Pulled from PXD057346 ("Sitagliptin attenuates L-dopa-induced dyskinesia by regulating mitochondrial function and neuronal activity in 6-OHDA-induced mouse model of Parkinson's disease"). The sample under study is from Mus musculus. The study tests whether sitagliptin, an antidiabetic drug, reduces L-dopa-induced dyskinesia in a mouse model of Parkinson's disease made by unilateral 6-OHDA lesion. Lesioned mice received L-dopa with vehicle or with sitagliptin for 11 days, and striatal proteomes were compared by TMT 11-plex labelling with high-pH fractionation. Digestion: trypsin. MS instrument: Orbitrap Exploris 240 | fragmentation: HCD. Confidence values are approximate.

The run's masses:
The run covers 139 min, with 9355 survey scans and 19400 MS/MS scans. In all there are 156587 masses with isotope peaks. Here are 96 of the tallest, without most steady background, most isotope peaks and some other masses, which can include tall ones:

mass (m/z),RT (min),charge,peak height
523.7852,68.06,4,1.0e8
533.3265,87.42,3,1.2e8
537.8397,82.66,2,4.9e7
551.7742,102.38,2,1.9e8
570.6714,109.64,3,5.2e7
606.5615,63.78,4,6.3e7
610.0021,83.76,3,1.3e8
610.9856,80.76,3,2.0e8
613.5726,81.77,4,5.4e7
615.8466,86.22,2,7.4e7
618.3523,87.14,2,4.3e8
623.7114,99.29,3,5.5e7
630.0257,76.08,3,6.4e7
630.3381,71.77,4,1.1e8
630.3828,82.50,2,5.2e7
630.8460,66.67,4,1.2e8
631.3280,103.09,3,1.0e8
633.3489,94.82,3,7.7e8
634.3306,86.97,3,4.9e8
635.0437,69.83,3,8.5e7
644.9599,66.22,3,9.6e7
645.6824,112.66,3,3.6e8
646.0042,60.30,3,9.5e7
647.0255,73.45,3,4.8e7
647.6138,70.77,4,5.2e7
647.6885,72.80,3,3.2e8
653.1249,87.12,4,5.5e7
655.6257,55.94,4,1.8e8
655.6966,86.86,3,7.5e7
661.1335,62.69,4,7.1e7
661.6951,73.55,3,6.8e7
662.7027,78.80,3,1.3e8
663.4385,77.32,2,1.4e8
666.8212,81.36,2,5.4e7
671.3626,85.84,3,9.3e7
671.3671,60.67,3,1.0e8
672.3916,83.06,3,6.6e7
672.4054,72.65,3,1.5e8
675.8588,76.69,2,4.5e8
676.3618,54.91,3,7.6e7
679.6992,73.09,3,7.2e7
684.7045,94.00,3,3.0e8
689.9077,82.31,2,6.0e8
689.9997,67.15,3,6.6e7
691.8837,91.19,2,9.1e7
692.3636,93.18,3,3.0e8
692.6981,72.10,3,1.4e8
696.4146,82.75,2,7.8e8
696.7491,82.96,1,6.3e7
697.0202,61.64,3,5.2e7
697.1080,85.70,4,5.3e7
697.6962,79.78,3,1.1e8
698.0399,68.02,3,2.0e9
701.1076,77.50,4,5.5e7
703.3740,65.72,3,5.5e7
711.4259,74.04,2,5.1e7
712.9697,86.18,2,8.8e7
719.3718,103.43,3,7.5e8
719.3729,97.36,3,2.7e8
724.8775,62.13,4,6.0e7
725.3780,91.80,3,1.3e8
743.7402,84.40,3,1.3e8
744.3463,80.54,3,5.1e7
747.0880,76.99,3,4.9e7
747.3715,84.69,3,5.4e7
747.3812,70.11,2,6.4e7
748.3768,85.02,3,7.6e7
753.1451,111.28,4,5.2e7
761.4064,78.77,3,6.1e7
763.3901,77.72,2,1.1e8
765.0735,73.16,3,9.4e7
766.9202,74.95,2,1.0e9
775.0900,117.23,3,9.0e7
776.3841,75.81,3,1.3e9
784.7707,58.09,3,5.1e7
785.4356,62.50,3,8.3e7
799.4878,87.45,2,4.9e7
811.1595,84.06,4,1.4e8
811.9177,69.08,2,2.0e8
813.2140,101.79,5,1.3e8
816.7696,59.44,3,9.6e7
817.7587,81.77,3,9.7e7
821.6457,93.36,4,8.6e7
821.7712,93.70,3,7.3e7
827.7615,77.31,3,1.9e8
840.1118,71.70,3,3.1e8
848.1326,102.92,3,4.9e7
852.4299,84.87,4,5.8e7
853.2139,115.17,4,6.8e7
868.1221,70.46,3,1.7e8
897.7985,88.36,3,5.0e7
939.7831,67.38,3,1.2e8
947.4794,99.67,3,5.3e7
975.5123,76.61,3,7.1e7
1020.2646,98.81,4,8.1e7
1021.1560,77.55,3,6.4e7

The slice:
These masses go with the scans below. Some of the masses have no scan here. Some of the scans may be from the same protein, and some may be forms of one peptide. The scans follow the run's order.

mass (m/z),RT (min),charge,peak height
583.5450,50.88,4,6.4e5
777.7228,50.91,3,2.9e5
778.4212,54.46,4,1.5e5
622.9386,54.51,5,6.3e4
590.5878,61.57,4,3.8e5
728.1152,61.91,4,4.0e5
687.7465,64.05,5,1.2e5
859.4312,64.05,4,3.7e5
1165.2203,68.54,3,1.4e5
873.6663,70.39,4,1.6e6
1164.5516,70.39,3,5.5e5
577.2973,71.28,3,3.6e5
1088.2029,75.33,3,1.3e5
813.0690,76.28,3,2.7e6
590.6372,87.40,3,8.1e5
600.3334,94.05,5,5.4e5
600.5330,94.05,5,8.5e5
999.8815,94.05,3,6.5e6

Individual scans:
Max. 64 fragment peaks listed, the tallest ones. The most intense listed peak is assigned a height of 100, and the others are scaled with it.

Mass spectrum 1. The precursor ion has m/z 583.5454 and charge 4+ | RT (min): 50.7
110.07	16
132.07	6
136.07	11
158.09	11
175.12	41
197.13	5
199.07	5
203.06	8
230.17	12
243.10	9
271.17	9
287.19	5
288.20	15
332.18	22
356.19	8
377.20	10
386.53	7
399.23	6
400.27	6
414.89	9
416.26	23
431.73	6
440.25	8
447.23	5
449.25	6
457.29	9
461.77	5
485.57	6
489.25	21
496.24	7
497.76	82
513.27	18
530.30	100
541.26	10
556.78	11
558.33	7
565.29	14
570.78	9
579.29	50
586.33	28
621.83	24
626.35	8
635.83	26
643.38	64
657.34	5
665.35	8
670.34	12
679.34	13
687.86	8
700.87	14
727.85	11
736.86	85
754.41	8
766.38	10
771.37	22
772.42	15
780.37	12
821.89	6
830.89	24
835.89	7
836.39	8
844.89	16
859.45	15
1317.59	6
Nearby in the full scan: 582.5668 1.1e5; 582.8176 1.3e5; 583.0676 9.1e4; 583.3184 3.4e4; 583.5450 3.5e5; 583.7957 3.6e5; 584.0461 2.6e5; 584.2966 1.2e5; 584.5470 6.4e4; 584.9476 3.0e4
Peaks accounted for:
175.12: y1
288.20: y2
416.26: y3
530.30: y4
643.38: y5
772.42: y6
859.45: y7
287.19: b1
400.27: b2
457.29: b3
586.33: b4
440.25: b6++
497.76: b7++
332.18: b7+++
579.29: b8++
386.53: b8+++
635.83: b9++
679.34: b10++
736.86: b11++
780.37: b12++
844.89: b13++
158.09: y1-NH3
271.17: y2-NH3
399.23: y3-NH3
513.27: y4-NH3
626.35: y5-NH3
754.41: y6-H2O
431.73: b6-NH3++
489.25: b7-NH3++
570.78: b8-NH3++
670.34: b10-H2O++
727.85: b11-H2O++
771.37: b12-H2O++
835.89: b13-H2O++
836.39: b13-NH3++
558.33: a4
203.06: internal SD
243.10: internal NQ
356.19: internal LNQ
110.07: imm. H
136.07: imm. Y
230.17: whole tag
Peptide candidates:
  (+229.16)-GLGEHRDYLSDSELNQLR: 99%
Source protein: Protein bassoon (Bsn, O88737)

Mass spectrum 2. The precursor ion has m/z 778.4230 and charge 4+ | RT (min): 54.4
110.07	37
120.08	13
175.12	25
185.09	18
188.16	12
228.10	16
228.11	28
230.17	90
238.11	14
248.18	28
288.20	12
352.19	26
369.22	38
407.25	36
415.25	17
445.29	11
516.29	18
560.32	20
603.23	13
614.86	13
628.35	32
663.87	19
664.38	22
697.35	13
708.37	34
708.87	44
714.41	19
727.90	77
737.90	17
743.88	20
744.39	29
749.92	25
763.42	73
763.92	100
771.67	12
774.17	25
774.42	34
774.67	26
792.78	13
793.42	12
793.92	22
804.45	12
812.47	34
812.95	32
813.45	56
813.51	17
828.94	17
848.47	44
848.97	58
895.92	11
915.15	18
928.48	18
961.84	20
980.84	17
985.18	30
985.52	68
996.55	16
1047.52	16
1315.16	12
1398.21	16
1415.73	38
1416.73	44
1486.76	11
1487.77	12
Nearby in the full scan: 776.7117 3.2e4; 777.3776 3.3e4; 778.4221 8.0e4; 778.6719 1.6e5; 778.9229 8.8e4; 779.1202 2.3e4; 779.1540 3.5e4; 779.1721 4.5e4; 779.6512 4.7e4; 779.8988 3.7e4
Peaks accounted for:
175.12: y1
369.22: y3
407.25: y5++
516.29: y6++
1415.73: y10
708.37: y10++
1486.76: y11
743.88: y11++
793.42: y12++
828.94: y13++
928.48: y15++
560.32: b4
415.25: b6++
628.35: b10++
663.87: b11++
727.90: b12++
763.42: b13++
812.95: b14++
848.47: b15++
352.19: y3-NH3
812.47: b6-NH3
996.55: b8-NH3
804.45: b14-NH3++
445.29: a3
774.17: precursor-NH3++++
185.09: internal PS
603.23: internal PSAEW(+31.99)
230.17: whole tag
664.38: b11++ 13C
708.87: y10++ 13C
744.39: y11++ 13C
763.92: b13++ 13C
774.42: precursor-NH3++++ 13C
774.67: precursor-NH3++++ 13C2
793.92: y12++ 13C
813.45: b14++ 13C
848.97: b15++ 13C
1416.73: y10 13C
1487.77: y11 13C
Peptide candidates:
  (+229.16)-VGSSLRPSLEAQAVAPSAEW(+31.99)SK(+229.16)PPR: 90%
Source protein: Protein bassoon (Bsn, O88737)

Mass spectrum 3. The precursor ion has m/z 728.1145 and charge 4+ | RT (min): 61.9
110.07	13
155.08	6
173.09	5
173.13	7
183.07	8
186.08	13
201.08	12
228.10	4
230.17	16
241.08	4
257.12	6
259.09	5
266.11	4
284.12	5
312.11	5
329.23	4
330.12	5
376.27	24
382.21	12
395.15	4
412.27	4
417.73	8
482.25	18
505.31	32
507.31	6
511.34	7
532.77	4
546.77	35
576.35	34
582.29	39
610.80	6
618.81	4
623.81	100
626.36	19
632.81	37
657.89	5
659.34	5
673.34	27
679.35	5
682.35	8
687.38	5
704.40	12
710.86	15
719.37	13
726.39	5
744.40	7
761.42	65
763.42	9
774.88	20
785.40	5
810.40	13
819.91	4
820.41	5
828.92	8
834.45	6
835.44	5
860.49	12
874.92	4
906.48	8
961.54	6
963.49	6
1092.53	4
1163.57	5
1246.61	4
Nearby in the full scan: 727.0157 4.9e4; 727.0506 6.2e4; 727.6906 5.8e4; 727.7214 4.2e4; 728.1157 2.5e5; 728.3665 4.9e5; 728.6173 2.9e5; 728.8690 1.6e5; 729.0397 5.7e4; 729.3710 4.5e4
Peaks accounted for: no assignments
Peptide candidates: unidentified

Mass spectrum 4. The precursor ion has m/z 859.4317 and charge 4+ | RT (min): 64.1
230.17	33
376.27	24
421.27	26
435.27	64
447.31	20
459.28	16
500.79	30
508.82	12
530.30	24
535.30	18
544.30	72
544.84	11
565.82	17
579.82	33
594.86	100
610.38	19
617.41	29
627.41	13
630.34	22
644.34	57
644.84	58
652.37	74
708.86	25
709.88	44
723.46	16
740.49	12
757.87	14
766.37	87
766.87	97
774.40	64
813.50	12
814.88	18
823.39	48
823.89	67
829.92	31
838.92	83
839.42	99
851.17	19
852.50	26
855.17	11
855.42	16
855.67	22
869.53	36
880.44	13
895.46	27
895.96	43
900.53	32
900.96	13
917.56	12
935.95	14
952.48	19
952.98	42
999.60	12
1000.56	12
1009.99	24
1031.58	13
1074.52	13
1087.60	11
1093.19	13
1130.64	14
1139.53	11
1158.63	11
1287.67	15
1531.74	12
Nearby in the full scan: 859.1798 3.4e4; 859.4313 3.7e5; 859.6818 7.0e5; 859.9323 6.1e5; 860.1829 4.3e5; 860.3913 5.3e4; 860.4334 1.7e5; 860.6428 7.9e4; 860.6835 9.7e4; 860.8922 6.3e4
Peaks accounted for:
376.27: y1
447.31: y2
617.41: y4
917.56: y7
459.28: y7++
508.82: y8++
594.86: y10++
652.37: y11++
709.88: y12++
774.40: y13++
838.92: y14++
895.46: y15++
952.48: y16++
1009.99: y17++
1074.52: y18++
627.41: b3
740.49: b4
869.53: b5
435.27: b5++
1000.56: b6
500.79: b6++
1087.60: b7
544.30: b7++
1158.63: b8
579.82: b8++
1287.67: b9
644.34: b9++
708.86: b10++
1531.74: b11
766.37: b11++
823.39: b12++
813.50: y6-NH3
900.53: y7-NH3
999.60: y8-NH3
829.92: y14-H2O++
610.38: b3-NH3
723.46: b4-NH3
852.50: b5-NH3
535.30: b7-H2O++
757.87: b11-NH3++
814.88: b12-NH3++
1130.64: a8
855.17: precursor-NH3++++
230.17: whole tag
644.84: b9++ 13C
766.87: b11++ 13C
823.89: b12++ 13C
839.42: y14++ 13C
855.42: precursor-NH3++++ 13C
855.67: precursor-NH3++++ 13C2
895.96: y15++ 13C
952.98: y16++ 13C
Peptide candidates:
  (+229.16)-RQILEMSAEEDNLEEDDTAVSGRGLAK(+229.16): 99%
Source protein: Protein bassoon (Bsn, O88737)

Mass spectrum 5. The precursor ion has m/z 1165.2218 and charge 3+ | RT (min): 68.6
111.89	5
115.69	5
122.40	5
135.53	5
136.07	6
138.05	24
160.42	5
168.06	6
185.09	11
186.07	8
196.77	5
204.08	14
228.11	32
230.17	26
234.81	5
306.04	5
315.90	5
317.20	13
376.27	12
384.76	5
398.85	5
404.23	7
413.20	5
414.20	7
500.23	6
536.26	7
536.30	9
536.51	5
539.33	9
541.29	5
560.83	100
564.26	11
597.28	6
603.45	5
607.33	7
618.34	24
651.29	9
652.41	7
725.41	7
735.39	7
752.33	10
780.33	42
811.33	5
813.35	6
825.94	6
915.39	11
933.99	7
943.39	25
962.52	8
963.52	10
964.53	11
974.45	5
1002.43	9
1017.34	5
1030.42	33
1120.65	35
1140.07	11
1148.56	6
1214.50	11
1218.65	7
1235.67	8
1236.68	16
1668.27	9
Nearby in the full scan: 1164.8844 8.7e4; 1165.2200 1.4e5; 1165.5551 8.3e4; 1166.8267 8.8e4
Peaks accounted for:
376.27: y1
539.33: y2
652.41: y3
1120.65: y8
560.83: y8++
1235.67: y9
618.34: y9++
725.41: y11++
317.20: b1
404.23: b2
564.26: b3
651.29: b4
780.33: b5
943.39: b6
1030.42: b7
1214.50: b9
1218.65: y9-NH3
536.26: a3
752.33: a5
915.39: a6
1002.43: a7
185.09: internal SP
413.20: internal PSLD
500.23: internal PSLDS
597.28: internal PSPSLD
136.07: imm. Y
230.17: whole tag
1236.68: y9 13C
Peptide candidates:
  (+229.16)-SSC(+57.02)SEYSPSPSLDSEAETLDGGPTRLYK(+229.16) as its M+2 isotope: 90%
Source protein: Protein bassoon (Bsn, O88737)

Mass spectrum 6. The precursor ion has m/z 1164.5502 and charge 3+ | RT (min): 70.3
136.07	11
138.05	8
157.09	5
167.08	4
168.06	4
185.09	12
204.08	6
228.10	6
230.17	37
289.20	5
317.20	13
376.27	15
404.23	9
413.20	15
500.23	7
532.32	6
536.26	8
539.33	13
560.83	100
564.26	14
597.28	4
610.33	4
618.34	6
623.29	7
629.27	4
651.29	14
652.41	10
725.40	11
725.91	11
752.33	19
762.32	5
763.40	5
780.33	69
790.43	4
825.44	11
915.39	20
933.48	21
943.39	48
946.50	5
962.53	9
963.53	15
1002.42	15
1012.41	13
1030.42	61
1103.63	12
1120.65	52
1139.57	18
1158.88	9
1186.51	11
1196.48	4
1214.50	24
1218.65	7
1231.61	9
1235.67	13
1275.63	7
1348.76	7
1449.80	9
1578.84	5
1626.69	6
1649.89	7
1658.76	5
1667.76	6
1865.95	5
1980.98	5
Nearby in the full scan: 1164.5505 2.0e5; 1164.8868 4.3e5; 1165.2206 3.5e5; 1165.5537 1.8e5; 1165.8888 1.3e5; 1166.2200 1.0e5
Peaks accounted for:
376.27: y1
539.33: y2
652.41: y3
532.32: y7++
1120.65: y8
560.83: y8++
1235.67: y9
618.34: y9++
1348.76: y10
1449.80: y11
725.40: y11++
1578.84: y12
1649.89: y13
825.44: y13++
1865.95: y15
933.48: y15++
1980.98: y16
1139.57: y19++
1231.61: y21++
317.20: b1
404.23: b2
564.26: b3
651.29: b4
780.33: b5
943.39: b6
1030.42: b7
1214.50: b9
1626.69: b13
1103.63: y8-NH3
1218.65: y9-NH3
762.32: b5-H2O
1012.41: b7-H2O
1196.48: b9-H2O
289.20: a1
536.26: a3
623.29: a4
752.33: a5
915.39: a6
1002.42: a7
1186.51: a9
1158.88: precursor-NH3+++
157.09: internal SP-CO
167.08: internal SP-H2O
185.09: internal SP
413.20: internal PSLD
500.23: internal PSLDS
597.28: internal PSPSLD
629.27: internal PSLDSE
136.07: imm. Y
230.17: whole tag
725.91: y11++ 13C
Peptide candidates:
  (+229.16)-SSC(+57.02)SEYSPSPSLDSEAETLDGGPTRLYK(+229.16): 99%
Source protein: Protein bassoon (Bsn, O88737)

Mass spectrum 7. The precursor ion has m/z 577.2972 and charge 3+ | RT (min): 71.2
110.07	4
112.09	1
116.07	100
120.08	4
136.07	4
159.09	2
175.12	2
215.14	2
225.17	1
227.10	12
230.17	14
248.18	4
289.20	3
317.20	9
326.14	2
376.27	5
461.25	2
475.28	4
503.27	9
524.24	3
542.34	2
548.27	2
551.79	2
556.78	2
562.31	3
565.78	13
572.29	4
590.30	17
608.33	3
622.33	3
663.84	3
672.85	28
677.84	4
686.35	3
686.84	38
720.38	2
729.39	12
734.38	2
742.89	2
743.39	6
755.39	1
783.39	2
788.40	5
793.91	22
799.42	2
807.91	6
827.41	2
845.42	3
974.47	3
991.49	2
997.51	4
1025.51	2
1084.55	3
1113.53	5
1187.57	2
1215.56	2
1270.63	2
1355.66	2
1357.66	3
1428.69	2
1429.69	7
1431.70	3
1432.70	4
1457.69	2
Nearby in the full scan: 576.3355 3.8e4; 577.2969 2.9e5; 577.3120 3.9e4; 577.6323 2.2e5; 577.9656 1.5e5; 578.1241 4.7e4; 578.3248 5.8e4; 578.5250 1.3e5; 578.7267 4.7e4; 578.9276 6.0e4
Peaks accounted for:
116.07: y1
317.20: b1
503.27: b2
590.30: b3
788.40: b5
845.42: b6
974.47: b7
565.78: b8++
622.33: b9++
686.84: b10++
743.39: b11++
807.91: b12++
227.10: y2-H2O
1025.51: y9-H2O
572.29: b3-H2O
827.41: b6-H2O
1113.53: b8-NH3
556.78: b8-H2O++
1355.66: b10-NH3
677.84: b10-H2O++
734.38: b11-H2O++
289.20: a1
475.28: a2
562.31: a3
112.09: imm. R-NH3
159.09: imm. W
230.17: whole tag
Peptide candidates:
  (+229.16)-SWSPTGERLELEP: 99%
Source protein: a variant or close relative of Hematopoietic progenitor cell antigen CD34 (Cd34, Q64314)

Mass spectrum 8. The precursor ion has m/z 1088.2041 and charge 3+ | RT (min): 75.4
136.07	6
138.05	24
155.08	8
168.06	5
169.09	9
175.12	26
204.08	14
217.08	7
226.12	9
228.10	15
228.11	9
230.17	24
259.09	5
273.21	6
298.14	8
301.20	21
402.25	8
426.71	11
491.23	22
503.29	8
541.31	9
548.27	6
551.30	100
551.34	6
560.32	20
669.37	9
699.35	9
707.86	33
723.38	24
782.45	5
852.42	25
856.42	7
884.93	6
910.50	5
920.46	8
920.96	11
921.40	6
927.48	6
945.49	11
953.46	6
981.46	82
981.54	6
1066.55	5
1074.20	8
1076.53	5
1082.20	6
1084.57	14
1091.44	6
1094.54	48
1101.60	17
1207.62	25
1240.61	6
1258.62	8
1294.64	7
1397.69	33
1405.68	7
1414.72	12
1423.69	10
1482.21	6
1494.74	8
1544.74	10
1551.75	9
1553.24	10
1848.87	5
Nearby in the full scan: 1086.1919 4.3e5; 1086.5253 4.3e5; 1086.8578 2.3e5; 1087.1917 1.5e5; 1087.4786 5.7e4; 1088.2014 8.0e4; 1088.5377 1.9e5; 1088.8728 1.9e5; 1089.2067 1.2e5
Peaks accounted for:
175.12: y1
1101.60: y11
551.30: y11++
1414.72: y14
707.86: y14++
856.42: y17++
884.93: y18++
920.46: y19++
301.20: b1
402.25: b2
503.29: b3
560.32: b4
723.38: b5
852.42: b6
981.46: b7
1094.54: b8
1207.62: b9
1294.64: b10
1423.69: b11
1551.75: b13
1848.87: b16
1544.74: b29++
541.31: y5-NH3
669.37: y6-NH3
782.45: y7-NH3
910.50: y9-NH3
1084.57: y11-NH3
1397.69: y14-NH3
699.35: y14-NH3++
1076.53: b8-H2O
1405.68: b11-H2O
273.21: a1
953.46: a7
1066.55: a8
1082.20: precursor-H2O+++
155.08: internal GP
169.09: internal PA
217.08: internal SE
226.12: internal AGP
259.09: internal EE
298.14: internal PAE
136.07: imm. Y
230.17: whole tag
920.96: y19++ 13C
Peptide candidates:
  (+229.16)-ATTGYEELLSEAGPAEPTDSSGALQGGLRR: 99%
Source protein: Protein bassoon (Bsn, O88737)

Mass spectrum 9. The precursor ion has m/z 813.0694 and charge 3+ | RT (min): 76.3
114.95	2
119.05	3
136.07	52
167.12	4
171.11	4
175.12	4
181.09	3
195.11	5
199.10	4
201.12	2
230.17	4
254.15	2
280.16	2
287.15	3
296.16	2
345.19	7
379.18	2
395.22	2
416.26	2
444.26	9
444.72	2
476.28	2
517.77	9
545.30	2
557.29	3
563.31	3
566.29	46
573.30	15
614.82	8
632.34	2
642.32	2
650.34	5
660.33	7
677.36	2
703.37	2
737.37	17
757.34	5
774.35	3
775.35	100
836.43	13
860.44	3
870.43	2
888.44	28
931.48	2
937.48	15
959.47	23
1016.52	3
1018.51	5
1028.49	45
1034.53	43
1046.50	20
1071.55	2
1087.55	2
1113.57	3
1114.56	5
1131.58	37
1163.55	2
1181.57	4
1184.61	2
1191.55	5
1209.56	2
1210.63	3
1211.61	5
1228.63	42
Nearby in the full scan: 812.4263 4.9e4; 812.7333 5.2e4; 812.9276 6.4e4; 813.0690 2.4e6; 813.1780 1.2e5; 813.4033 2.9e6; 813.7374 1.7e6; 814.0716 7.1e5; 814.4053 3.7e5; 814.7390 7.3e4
Peaks accounted for:
175.12: y1
476.28: y4
563.31: y5
650.34: y6
737.37: y7
836.43: y8
937.48: y9
1034.53: y10
517.77: y10++
1131.58: y11
566.29: y11++
1228.63: y12
614.82: y12++
345.19: b1
444.26: b2
573.30: b3
660.33: b4
775.35: b5
888.44: b6
959.47: b7
1046.50: b8
1209.56: b9
1016.52: y10-H2O
1113.57: y11-H2O
1114.56: y11-NH3
557.29: y11-H2O++
1210.63: y12-H2O
1211.61: y12-NH3
642.32: b4-H2O
757.34: b5-H2O
870.43: b6-H2O
1028.49: b8-H2O
1191.55: b9-H2O
416.26: a2
545.30: a3
632.34: a4
860.44: a6
931.48: a7
1018.51: a8
1181.57: a9
167.12: internal PP-CO
171.11: internal PT-CO
181.09: internal PT-H2O
195.11: internal PP
199.10: internal PT
201.12: internal TV
296.16: internal PPT
395.22: internal PPTV
136.07: imm. Y
230.17: whole tag
Peptide candidates:
  (+229.16)-DVESDLASYPPPTVSSSLTSR: 99%
Source protein: Protein bassoon (Bsn, O88737)

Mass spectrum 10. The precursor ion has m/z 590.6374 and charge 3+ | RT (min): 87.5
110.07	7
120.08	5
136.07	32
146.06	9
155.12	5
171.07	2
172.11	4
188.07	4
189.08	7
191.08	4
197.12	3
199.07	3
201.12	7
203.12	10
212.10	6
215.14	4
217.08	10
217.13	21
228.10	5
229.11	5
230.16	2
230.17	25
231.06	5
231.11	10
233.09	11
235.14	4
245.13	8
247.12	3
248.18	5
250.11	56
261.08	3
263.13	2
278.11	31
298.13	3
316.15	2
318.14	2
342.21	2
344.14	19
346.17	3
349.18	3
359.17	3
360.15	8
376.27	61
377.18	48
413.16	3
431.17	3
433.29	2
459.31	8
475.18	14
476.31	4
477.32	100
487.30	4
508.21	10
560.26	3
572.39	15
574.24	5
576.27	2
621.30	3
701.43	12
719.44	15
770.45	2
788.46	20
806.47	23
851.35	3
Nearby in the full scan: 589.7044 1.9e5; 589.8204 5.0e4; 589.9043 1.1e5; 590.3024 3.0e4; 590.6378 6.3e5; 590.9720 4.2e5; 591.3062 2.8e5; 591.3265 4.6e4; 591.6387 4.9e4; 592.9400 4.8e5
Peaks accounted for:
376.27: y1
477.32: y2
719.44: y4
806.47: y5
278.11: b2
377.18: b3
508.21: b4
621.30: b5
851.35: b7
459.31: y2-H2O
230.16: y2-H2O++
572.39: y3-H2O
701.43: y4-H2O
788.46: y5-H2O
261.08: b2-NH3
359.17: b3-H2O
360.15: b3-NH3
250.11: a2
349.18: a3
189.08: internal SE-CO
197.12: internal LT-H2O
199.07: internal SE-H2O
201.12: internal IS
203.12: internal VM-CO
215.14: internal LT
217.08: internal SE
217.13: internal MI-CO
229.11: internal ID
231.06: internal DD
231.11: internal VM
235.14: internal YV-CO
245.13: internal MI
263.13: internal YV
298.13: internal DIS-H2O
316.15: internal DIS
344.14: internal IDD
431.17: internal DDIS
475.18: internal MIDD
136.07: imm. Y
230.17: whole tag
Peptide candidates:
  NYVMIDDISELTK(+229.16): 99%
Source protein: Protein bassoon (Bsn, O88737)

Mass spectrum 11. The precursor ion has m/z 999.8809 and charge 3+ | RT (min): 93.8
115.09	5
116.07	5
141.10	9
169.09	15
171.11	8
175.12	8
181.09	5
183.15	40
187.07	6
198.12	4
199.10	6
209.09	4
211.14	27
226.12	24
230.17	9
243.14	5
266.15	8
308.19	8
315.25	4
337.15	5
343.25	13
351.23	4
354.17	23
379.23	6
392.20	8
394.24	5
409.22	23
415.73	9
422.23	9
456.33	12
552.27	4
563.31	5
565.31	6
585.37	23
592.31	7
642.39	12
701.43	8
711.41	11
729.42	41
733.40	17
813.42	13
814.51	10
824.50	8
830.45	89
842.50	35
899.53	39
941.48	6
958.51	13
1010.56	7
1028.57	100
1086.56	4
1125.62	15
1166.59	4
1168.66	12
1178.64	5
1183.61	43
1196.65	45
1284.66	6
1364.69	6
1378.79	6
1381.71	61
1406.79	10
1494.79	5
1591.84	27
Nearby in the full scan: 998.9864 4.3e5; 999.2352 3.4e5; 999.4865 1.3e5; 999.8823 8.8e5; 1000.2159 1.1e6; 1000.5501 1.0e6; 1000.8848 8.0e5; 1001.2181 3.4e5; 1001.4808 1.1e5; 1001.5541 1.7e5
Peaks accounted for:
175.12: y1
409.22: y3
565.31: y5
733.40: y7
830.45: y8
415.73: y8++
958.51: y9
1086.56: y10
1183.61: y11
592.31: y11++
1284.66: y12
1381.71: y13
1494.79: y14
1591.84: y15
343.25: b1
456.33: b2
585.37: b3
642.39: b4
729.42: b5
842.50: b6
899.53: b7
1028.57: b8
1125.62: b9
1196.65: b10
1406.79: b12
392.20: y3-NH3
813.42: y8-NH3
941.48: y9-NH3
1166.59: y11-NH3
1364.69: y13-NH3
711.41: b5-H2O
824.50: b6-H2O
1010.56: b8-H2O
315.25: a1
701.43: a5
814.51: a6
1168.66: a10
1378.79: a12
141.10: internal PA-CO
169.09: internal PA
171.11: internal LG
181.09: internal PT-H2O
183.15: internal PL-CO
187.07: internal EG
198.12: internal PQ-CO
199.10: internal PT
211.14: internal PL
226.12: internal PQ
266.15: internal PAP
308.19: internal PLP
354.17: internal PQQ
379.23: internal PAPL
422.23: internal PPAGV
552.27: internal PTPQQ
230.17: whole tag
Peptide candidates:
  (+229.16)-LLEGSLGEPAPLPLPTPQQPPAGVPHR: 99%
Source protein: Protein bassoon (Bsn, O88737)

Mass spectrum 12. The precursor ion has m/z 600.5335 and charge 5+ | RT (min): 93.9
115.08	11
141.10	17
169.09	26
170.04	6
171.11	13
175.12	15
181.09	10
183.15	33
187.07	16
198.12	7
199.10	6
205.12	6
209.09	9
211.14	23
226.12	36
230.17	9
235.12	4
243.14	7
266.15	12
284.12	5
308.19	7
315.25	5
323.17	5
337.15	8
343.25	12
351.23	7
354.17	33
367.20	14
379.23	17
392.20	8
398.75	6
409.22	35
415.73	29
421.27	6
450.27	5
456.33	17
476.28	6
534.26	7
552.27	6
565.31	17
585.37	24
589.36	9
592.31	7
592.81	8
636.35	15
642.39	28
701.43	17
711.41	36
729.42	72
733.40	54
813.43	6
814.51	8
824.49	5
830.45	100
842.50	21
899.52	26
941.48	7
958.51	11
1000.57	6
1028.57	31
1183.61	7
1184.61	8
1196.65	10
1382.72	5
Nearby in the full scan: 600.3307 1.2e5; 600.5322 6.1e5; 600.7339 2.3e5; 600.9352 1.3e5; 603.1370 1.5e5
Peaks accounted for:
175.12: y1
409.22: y3
205.12: y3++
565.31: y5
636.35: y6
733.40: y7
367.20: y7++
830.45: y8
415.73: y8++
958.51: y9
1183.61: y11
592.31: y11++
343.25: b1
456.33: b2
585.37: b3
642.39: b4
729.42: b5
842.50: b6
899.52: b7
1028.57: b8
1196.65: b10
392.20: y3-NH3
813.43: y8-NH3
941.48: y9-NH3
711.41: b5-H2O
824.49: b6-H2O
315.25: a1
701.43: a5
814.51: a6
1000.57: a8
141.10: internal PA-CO
169.09: internal PA
171.11: internal LG
181.09: internal PT-H2O
183.15: internal PL-CO
187.07: internal EG
198.12: internal PQ-CO
199.10: internal PT
211.14: internal PL
226.12: internal PQ
235.12: internal PH
266.15: internal PAP
284.12: internal GEP
308.19: internal PLP
323.17: internal QPP
354.17: internal PQQ
379.23: internal PAPL
421.27: internal PLPL
476.28: internal PAPLP
552.27: internal PTPQQ
589.36: internal PAPLPL
230.17: whole tag
592.81: y11++ 13C
1184.61: y11 13C
Peptide candidates:
  (+229.16)-LLEGSLGEPAPLPLPTPQQPPAGVPHR as its M+1 isotope: 99%
Source protein: Protein bassoon (Bsn, O88737)

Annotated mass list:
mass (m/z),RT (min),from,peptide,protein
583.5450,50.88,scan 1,(+229.16)-GLGEHRDYLSDSELNQLR,Bsn
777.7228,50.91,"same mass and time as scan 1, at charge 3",(+229.16)-GLGEHRDYLSDSELNQLR,Bsn
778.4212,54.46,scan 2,(+229.16)-VGSSLRPSLEAQAVAPSAEW(+31.99)SK(+229.16)PPR,Bsn
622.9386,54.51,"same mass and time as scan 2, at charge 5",(+229.16)-VGSSLRPSLEAQAVAPSAEW(+31.99)SK(+229.16)PPR,Bsn
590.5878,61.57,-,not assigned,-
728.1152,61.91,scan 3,not assigned,-
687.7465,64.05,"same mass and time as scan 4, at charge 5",(+229.16)-RQILEMSAEEDNLEEDDTAVSGRGLAK(+229.16),Bsn
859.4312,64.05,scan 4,(+229.16)-RQILEMSAEEDNLEEDDTAVSGRGLAK(+229.16),Bsn
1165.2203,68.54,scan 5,(+229.16)-SSC(+57.02)SEYSPSPSLDSEAETLDGGPTRLYK(+229.16) as its M+2 isotope,Bsn
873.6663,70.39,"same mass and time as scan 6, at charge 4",(+229.16)-SSC(+57.02)SEYSPSPSLDSEAETLDGGPTRLYK(+229.16),Bsn
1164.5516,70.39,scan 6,(+229.16)-SSC(+57.02)SEYSPSPSLDSEAETLDGGPTRLYK(+229.16),Bsn
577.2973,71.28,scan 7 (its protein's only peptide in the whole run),(+229.16)-SWSPTGERLELEP,a variant or close relative of Cd34 (rests on one peptide)
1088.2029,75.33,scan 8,(+229.16)-ATTGYEELLSEAGPAEPTDSSGALQGGLRR,Bsn
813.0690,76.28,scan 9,(+229.16)-DVESDLASYPPPTVSSSLTSR,Bsn
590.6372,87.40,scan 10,NYVMIDDISELTK(+229.16),Bsn
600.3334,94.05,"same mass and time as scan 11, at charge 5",(+229.16)-LLEGSLGEPAPLPLPTPQQPPAGVPHR,Bsn
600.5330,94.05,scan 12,(+229.16)-LLEGSLGEPAPLPLPTPQQPPAGVPHR as its M+1 isotope,Bsn
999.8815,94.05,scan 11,(+229.16)-LLEGSLGEPAPLPLPTPQQPPAGVPHR,Bsn

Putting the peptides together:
- Scans 1, 2, 4, 5, 6, 8, 9, 10, 11 and 12: 8 peptides of Protein bassoon (Bsn, O88737). These scans cover residues 519-545, 740-764, 859-885, 911-940, 1131-1158, 3013-3030, 3239-3251 and 3389-3409 of its 3942 residues.